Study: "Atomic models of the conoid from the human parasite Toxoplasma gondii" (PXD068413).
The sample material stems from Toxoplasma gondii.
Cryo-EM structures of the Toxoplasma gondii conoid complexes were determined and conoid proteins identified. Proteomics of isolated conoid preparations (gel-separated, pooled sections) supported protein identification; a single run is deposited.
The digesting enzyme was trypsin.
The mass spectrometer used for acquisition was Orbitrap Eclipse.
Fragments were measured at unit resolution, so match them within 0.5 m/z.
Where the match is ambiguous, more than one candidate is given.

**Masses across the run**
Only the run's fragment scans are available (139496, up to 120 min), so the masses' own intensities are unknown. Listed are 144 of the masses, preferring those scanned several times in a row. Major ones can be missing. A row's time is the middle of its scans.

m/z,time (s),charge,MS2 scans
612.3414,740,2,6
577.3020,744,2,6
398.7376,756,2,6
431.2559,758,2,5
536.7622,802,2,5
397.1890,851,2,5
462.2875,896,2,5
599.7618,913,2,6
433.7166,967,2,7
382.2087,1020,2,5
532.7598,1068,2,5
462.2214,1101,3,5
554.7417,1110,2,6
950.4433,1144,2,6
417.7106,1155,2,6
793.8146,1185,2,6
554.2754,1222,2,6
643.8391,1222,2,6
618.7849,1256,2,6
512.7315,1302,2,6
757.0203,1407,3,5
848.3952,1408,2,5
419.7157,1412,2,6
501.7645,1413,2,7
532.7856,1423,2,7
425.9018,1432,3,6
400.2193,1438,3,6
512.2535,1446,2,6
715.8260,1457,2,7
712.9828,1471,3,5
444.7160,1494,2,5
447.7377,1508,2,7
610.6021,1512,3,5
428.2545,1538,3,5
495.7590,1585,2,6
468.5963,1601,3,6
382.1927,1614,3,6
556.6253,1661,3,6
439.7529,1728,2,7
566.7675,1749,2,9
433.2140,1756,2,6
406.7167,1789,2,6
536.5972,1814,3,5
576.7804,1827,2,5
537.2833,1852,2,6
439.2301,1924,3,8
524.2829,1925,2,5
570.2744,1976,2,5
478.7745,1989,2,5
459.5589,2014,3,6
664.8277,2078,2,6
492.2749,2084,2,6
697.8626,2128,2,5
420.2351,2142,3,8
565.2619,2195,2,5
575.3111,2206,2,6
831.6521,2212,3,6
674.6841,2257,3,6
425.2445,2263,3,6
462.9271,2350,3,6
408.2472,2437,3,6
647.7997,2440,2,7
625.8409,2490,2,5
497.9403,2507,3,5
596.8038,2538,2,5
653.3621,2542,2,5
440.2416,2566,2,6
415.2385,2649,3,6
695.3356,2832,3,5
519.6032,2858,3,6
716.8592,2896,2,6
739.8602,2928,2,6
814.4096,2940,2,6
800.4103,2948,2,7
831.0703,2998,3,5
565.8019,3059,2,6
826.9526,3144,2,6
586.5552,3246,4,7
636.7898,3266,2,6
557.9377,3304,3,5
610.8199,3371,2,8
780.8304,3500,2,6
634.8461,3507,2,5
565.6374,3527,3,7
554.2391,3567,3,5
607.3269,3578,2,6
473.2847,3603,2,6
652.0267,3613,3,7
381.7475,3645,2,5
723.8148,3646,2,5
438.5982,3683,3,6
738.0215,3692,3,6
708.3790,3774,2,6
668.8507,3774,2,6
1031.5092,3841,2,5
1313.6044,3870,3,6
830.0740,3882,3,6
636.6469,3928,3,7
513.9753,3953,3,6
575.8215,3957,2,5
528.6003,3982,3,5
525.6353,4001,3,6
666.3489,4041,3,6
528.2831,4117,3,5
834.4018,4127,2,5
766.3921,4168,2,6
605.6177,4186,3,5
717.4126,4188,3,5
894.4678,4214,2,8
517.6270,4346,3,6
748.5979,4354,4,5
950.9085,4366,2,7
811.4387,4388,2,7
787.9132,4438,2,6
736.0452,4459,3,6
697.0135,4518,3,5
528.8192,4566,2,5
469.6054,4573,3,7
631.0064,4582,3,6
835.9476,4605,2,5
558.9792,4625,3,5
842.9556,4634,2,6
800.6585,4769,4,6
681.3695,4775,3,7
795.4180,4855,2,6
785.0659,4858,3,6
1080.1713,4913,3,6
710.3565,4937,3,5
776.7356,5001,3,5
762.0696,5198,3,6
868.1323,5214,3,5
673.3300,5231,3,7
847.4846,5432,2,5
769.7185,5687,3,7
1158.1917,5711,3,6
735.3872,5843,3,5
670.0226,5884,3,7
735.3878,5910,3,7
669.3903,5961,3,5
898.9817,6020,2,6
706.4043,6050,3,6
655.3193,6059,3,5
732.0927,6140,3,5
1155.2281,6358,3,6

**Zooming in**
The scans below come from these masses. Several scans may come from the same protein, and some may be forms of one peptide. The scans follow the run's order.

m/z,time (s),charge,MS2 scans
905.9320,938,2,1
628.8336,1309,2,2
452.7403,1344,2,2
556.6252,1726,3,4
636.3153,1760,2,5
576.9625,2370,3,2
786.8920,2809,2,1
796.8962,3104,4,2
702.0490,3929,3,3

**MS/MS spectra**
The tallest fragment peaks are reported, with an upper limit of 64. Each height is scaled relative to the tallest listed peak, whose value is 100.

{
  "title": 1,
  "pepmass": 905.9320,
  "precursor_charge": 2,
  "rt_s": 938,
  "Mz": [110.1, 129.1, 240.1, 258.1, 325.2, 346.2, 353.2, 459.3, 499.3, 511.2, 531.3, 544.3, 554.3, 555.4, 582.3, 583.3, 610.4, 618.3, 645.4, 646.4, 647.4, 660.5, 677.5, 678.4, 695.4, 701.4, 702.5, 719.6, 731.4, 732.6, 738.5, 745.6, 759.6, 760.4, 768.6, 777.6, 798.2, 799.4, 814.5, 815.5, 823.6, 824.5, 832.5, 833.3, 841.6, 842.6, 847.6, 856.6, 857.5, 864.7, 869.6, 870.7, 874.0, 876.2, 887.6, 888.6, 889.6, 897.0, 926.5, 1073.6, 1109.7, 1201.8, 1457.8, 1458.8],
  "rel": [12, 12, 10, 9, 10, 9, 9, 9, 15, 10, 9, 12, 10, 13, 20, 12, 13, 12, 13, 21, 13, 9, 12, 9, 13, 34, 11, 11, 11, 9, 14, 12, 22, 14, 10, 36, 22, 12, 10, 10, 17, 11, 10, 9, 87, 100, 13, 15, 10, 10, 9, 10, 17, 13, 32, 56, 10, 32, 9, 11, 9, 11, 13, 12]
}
Interpreted peaks: no assignments
Possible sequences: unidentified

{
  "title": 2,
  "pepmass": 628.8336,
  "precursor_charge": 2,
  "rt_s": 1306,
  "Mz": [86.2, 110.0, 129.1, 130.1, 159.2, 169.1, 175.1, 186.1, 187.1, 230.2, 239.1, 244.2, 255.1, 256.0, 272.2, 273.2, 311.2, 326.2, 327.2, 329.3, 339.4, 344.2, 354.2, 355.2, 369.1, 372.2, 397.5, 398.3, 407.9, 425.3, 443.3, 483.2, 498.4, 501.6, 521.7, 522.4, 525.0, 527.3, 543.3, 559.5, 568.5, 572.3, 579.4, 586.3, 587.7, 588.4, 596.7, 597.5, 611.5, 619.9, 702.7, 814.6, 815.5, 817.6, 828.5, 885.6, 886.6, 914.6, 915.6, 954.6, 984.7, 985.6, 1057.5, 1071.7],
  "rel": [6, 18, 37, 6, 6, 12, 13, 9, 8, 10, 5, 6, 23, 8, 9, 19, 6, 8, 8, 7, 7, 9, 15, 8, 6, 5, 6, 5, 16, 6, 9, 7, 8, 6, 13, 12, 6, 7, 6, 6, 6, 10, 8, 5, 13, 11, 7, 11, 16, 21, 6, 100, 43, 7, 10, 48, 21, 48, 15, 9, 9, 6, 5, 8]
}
Interpreted peaks:
mz,ion
175.1,y1 +R
272.2,y2 +P
559.5,y5 +VTS
814.6,y8 +PSA
407.9,y8^2+
885.6,y9 +A
984.7,y10 +V
1071.7,y11 +S
186.1,b2 +AN
273.2,b3 +S
372.2,b4 +V
443.3,b5 +A
169.1,b2-17
354.2,b4-18
425.3,b5-18
344.2,a4
255.1,b3-18 or y2-17
619.9,prec-18^2+
815.5,y8 isotope
886.6,y9 isotope
Possible sequences: {"ANSVAPSAVTSPR": "99%"}

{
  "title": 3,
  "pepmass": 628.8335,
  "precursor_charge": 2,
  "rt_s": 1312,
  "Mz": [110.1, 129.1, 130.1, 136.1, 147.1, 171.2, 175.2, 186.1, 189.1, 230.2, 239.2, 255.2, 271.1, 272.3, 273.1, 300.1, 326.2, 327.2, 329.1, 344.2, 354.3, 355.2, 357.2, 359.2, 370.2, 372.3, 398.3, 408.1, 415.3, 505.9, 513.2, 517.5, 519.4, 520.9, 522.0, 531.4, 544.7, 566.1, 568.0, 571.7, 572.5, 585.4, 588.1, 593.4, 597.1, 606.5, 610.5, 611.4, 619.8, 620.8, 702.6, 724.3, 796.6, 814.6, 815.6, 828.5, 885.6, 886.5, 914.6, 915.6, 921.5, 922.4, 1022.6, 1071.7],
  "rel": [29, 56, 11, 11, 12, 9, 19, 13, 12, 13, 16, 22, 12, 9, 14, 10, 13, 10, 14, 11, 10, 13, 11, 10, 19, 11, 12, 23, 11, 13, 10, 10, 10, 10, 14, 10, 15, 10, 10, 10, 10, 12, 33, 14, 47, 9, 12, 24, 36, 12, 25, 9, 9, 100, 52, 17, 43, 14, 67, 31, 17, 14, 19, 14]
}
Same precursor as scan 2 and at about the same time. Recurring here: that scan's b2, b3, b4, y1, y8, y9 and y11.
Interpreted peaks:
mz,ion
175.2,y1 +R
359.2,y3 +SP
814.6,y8
885.6,y9 +A
1071.7,y11 +SV
593.4,y12^2+ +N
186.1,b2 +AN
273.1,b3 +S
372.3,b4 +V
354.3,b4-18
355.2,b4-17
344.2,a4
415.3,a5
255.2,b3-18 or y2-17
619.8,prec-18^2+
815.6,y8 isotope
886.5,y9 isotope
Possible sequences: {"ANSVAPSAVTSPR": "98%"}

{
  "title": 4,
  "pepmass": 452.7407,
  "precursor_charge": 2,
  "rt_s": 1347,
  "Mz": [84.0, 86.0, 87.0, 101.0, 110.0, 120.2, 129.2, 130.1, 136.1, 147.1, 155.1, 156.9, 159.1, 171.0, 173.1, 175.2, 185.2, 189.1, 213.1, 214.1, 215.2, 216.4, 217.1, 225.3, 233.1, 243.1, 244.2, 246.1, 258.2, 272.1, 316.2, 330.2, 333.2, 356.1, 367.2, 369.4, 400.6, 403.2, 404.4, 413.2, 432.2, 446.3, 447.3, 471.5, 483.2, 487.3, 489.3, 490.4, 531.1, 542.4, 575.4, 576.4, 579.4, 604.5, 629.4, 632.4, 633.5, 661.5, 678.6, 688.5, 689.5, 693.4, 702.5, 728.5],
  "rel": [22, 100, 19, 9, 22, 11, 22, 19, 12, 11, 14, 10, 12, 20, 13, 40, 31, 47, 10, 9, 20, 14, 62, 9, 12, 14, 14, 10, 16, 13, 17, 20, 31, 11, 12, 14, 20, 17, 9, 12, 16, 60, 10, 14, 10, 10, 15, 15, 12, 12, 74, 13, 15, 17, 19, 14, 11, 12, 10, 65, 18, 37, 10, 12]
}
Interpreted peaks:
mz,ion
175.2,y1 +R
246.1,y2 +A
333.2,y3 +S
446.3,y4 +I
575.4,y5 +E
688.5,y6 +I
217.1,b2 +SE
330.2,b3 +I
316.2,y3-17
189.1,a2
86.0,immonium L/I
447.3,y4 isotope
576.4,y5 isotope
689.5,y6 isotope
Possible sequences: {"SEIEISAR": "99%"}

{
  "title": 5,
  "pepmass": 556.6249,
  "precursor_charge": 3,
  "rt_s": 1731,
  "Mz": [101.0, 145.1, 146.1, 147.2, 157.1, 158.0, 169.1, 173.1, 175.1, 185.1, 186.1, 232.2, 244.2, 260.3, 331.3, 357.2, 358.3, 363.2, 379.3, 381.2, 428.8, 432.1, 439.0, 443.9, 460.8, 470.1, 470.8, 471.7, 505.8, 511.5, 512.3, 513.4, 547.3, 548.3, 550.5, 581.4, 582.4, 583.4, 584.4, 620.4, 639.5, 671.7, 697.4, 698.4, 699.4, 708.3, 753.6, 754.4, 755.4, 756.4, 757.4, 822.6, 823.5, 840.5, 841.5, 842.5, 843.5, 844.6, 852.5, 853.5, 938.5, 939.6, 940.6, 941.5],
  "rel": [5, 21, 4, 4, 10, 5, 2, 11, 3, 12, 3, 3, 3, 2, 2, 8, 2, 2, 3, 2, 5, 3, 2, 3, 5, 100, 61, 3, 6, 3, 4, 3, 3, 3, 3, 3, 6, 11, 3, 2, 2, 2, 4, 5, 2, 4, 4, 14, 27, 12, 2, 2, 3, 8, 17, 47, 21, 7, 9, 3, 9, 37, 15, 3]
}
Interpreted peaks: no assignments
Possible sequences: unassigned

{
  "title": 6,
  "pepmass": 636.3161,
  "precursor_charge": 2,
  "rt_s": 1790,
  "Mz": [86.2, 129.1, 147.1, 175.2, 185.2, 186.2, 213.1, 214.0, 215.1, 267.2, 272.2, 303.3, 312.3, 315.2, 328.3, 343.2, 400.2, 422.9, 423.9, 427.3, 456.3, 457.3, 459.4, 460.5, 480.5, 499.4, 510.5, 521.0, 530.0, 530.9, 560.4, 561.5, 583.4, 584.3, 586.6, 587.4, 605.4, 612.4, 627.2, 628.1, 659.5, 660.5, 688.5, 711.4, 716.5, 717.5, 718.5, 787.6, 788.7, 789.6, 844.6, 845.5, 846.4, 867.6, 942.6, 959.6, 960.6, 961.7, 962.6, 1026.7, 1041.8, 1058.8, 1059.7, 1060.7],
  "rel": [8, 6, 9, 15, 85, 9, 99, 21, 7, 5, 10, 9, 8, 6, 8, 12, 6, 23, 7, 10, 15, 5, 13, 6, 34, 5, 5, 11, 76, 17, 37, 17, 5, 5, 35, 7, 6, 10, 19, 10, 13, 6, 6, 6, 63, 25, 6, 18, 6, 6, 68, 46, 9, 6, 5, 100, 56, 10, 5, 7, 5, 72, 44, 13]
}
Interpreted peaks: no assignments
Possible sequences: no confident match

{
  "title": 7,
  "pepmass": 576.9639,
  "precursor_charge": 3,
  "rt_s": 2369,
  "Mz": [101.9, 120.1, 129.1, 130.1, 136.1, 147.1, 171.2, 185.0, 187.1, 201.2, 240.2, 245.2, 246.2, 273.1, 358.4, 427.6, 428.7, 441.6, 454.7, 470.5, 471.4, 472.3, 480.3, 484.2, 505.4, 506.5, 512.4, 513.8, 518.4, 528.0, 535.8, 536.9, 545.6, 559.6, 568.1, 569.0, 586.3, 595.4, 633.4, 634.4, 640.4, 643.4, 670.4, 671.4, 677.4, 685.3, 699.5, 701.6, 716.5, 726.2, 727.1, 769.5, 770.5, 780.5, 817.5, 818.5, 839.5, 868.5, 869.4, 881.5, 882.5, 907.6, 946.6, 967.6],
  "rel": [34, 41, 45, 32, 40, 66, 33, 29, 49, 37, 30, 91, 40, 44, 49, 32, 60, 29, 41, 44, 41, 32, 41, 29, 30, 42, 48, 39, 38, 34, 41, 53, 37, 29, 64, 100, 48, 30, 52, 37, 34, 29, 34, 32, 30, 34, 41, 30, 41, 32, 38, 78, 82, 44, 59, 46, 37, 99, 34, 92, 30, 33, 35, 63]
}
Interpreted peaks:
mz,ion
147.1,y1 +K
358.4,y3 +PN
586.3,y5 +DL
699.5,y6 +I
770.5,y7 +A
670.4,b6
480.3,b9^2+ +SDS
129.1,a1 or y1-18
Possible sequences: {"RLAEEASDSAIDLPNK": "99%"}

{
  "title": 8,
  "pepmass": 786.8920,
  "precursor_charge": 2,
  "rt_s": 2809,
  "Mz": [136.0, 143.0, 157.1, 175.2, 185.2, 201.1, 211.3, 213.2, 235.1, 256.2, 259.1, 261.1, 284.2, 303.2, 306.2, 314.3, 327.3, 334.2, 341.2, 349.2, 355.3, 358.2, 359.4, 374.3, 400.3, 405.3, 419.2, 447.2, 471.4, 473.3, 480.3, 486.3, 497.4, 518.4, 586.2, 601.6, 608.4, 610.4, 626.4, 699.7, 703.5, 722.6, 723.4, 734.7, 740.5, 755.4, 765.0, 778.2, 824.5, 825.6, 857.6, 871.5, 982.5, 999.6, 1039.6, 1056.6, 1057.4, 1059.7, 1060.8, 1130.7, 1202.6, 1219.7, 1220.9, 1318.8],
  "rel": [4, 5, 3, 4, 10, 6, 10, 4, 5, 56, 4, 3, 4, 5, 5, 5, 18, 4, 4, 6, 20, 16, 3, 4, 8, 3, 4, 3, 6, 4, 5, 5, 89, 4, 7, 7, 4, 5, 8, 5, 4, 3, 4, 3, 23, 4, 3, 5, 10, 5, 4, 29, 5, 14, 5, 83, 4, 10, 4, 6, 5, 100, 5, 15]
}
Interpreted peaks:
mz,ion
261.1,y2 +NK
358.2,y3 +P
471.4,y4 +L
857.6,y8
1059.7,y10 +SD
1130.7,y11 +A
185.2,b2 +LA
314.3,b3 +E
341.2,y3-17
157.1,a2
486.3,a5
359.4,y3 isotope
1060.8,y10 isotope
Possible sequences: {"LAEEASDSAIDLPNK": "90%"}

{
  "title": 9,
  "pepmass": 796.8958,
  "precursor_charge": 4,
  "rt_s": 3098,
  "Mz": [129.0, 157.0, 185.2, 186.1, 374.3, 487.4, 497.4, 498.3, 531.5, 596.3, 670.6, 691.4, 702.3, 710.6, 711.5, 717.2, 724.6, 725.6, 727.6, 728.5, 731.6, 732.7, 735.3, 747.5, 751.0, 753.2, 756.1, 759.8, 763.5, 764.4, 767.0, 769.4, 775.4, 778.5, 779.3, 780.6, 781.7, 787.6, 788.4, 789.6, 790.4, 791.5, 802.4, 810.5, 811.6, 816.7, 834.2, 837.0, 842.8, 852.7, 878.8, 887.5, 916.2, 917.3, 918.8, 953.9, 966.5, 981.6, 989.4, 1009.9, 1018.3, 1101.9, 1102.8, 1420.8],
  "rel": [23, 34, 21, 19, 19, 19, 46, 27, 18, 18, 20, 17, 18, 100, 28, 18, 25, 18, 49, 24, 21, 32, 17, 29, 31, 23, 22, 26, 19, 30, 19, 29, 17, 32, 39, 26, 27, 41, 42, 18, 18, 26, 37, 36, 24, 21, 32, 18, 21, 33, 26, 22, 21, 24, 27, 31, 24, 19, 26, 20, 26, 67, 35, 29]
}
Interpreted peaks:
mz,ion
727.6,y7
710.6,y14^2+
852.7,y17^2+ +ANV
953.9,y19^2+ +SD
1009.9,y20^2+ +L
810.5,b8
834.2,b17^2+
989.4,b20^2+ +VPN
157.0,y1-18
728.5,y7 isotope
811.6,b8 isotope
Possible sequences: {"VRPTGPSDPATSLSDANVPNAGTHDPTISPGR": "90%"}

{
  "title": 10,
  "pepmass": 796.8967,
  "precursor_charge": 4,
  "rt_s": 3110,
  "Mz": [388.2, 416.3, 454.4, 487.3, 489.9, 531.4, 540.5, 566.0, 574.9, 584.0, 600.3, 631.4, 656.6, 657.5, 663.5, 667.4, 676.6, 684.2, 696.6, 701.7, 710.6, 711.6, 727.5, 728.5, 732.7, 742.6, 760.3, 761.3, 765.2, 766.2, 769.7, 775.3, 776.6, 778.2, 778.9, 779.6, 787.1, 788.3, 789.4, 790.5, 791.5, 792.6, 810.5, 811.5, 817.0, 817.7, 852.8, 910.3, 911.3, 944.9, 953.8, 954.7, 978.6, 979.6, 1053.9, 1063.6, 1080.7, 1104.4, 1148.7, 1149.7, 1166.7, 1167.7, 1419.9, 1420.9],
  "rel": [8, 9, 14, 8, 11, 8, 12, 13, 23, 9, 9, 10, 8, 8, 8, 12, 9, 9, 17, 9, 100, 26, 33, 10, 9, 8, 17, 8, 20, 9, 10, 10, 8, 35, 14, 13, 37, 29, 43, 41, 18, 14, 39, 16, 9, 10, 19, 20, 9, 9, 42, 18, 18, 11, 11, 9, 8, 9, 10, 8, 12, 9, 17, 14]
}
The same precursor as scan 9 and at about the same time. Shared peaks include scan 9's b8, y7, y14^2+ and y19^2+.
Interpreted peaks:
mz,ion
416.3,y4
727.5,y7 +PTI
979.6,y9 +HD
1080.7,y10 +T
1419.9,y14
710.6,y14^2+
817.0,y16^2+ +NV
910.3,y18^2+ +DA
953.8,y19^2+ +S
1053.9,y21^2+ +SL
1104.4,y22^2+ +T
454.4,b4
810.5,b8
978.6,b10 +PA
489.9,b10^2+
540.5,b11^2+ +T
1166.7,b12 +S
584.0,b12^2+
684.2,b14^2+ +LS
1063.6,y10-17
1148.7,b12-18
760.3,y23^3+ or y15^2+
852.8,y17^2+ or b26^3+
728.5,y7 isotope
811.5,b8 isotope
1167.7,b12 isotope
1420.9,y14 isotope
Possible sequences: {"VRPTGPSDPATSLSDANVPNAGTHDPTISPGR": "99%"}

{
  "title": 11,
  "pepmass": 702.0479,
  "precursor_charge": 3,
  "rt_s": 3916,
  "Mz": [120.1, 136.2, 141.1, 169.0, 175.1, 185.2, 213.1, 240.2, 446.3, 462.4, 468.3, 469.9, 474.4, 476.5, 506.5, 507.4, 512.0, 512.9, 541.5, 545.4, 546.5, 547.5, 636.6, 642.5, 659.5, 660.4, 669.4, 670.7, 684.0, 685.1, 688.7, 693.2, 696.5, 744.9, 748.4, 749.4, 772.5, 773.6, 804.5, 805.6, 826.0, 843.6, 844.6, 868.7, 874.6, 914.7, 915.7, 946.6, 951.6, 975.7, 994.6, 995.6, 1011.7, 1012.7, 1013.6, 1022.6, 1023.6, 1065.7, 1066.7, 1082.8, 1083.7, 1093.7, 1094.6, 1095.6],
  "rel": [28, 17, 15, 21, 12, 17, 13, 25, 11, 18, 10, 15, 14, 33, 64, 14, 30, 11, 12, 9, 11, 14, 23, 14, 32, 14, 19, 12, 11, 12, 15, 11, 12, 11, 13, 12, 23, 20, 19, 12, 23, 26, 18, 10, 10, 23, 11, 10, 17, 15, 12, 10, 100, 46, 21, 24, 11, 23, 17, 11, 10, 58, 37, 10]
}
Interpreted peaks:
mz,ion
175.1,y1 +R
446.3,y4 +TAV
545.4,y5 +V
659.5,y6 +N
772.5,y7 +I
843.6,y8 +A
914.7,y9 +A
1011.7,y10 +P
506.5,y10^2+
1082.8,y11 +A
804.5,b7
951.6,b8 +F
476.5,b8^2+
1022.6,b9 +A
512.0,b9^2+
1093.7,b10 +A
547.5,b10^2+
994.6,a9 or y10-17
1065.7,y11-17 or a10
120.1,immonium F
136.2,immonium Y
660.4,y6 isotope
805.6,b7 isotope
844.6,y8 isotope
915.7,y9 isotope
1012.7,y10 isotope
1023.6,b9 isotope
1094.6,b10 isotope
Possible sequences: {"AQRPSTYFAAPAAINVTAVR": "99%"}

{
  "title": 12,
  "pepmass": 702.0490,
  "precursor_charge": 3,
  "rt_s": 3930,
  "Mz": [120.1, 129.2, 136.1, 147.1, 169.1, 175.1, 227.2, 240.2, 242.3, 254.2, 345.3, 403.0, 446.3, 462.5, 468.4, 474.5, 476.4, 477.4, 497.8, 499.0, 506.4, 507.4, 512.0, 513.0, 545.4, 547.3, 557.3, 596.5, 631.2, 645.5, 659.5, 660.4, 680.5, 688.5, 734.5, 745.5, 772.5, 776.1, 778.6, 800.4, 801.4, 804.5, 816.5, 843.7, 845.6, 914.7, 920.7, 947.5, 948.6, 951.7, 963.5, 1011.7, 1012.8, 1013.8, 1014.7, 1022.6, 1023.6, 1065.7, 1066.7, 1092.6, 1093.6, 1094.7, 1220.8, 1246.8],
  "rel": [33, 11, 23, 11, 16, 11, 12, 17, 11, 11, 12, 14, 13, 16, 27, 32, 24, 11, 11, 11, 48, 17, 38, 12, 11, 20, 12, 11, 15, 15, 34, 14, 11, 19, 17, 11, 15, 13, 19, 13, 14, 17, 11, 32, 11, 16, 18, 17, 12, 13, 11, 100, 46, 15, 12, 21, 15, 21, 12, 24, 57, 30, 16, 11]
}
Same precursor as scan 11 and at about the same time. The peaks in common include that scan's y4, y5, y6, y7, y8, y9, y10 and y10^2+.
Interpreted peaks:
mz,ion
175.1,y1 +R
345.3,y3 +AV
446.3,y4 +T
545.4,y5 +V
659.5,y6 +N
772.5,y7 +I
843.7,y8 +A
914.7,y9 +A
1011.7,y10 +P
506.4,y10^2+
227.2,b4^2+
804.5,b7 +STY
403.0,b7^2+
951.7,b8 +F
476.4,b8^2+
1022.6,b9 +A
512.0,b9^2+
1093.6,b10 +A
547.3,b10^2+
1065.7,y11-17 or a10
120.1,immonium F
136.1,immonium Y
660.4,y6 isotope
1012.8,y10 isotope
1023.6,b9 isotope
1094.7,b10 isotope
Possible sequences: {"AQRPSTYFAAPAAINVTAVR": "99%"}

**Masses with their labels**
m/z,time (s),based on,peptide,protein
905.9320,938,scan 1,unknown,-
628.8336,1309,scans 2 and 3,ANSVAPSAVTSPR,IQ calmodulin-binding motif domain-containing protein (S8GGF3)
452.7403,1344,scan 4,SEIEISAR,IQ calmodulin-binding motif domain-containing protein (S8GGF3)
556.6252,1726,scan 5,unknown,-
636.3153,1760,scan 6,unknown,-
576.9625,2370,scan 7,RLAEEASDSAIDLPNK,IQ calmodulin-binding motif domain-containing protein (S8GGF3)
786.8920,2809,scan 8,LAEEASDSAIDLPNK,IQ calmodulin-binding motif domain-containing protein (S8GGF3)
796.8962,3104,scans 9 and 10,VRPTGPSDPATSLSDANVPNAGTHDPTISPGR,IQ calmodulin-binding motif domain-containing protein (S8GGF3)
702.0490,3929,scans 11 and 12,AQRPSTYFAAPAAINVTAVR,IQ calmodulin-binding motif domain-containing protein (S8GGF3)

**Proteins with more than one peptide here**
- Scans 2, 3, 4, 7, 8, 9, 10, 11 and 12: 6 peptides of IQ calmodulin-binding motif domain-containing protein (TGME49_285150, S8GGF3). These scans cover residues 60-79, 82-126, 326-341 and 364-371 of its 439 residues.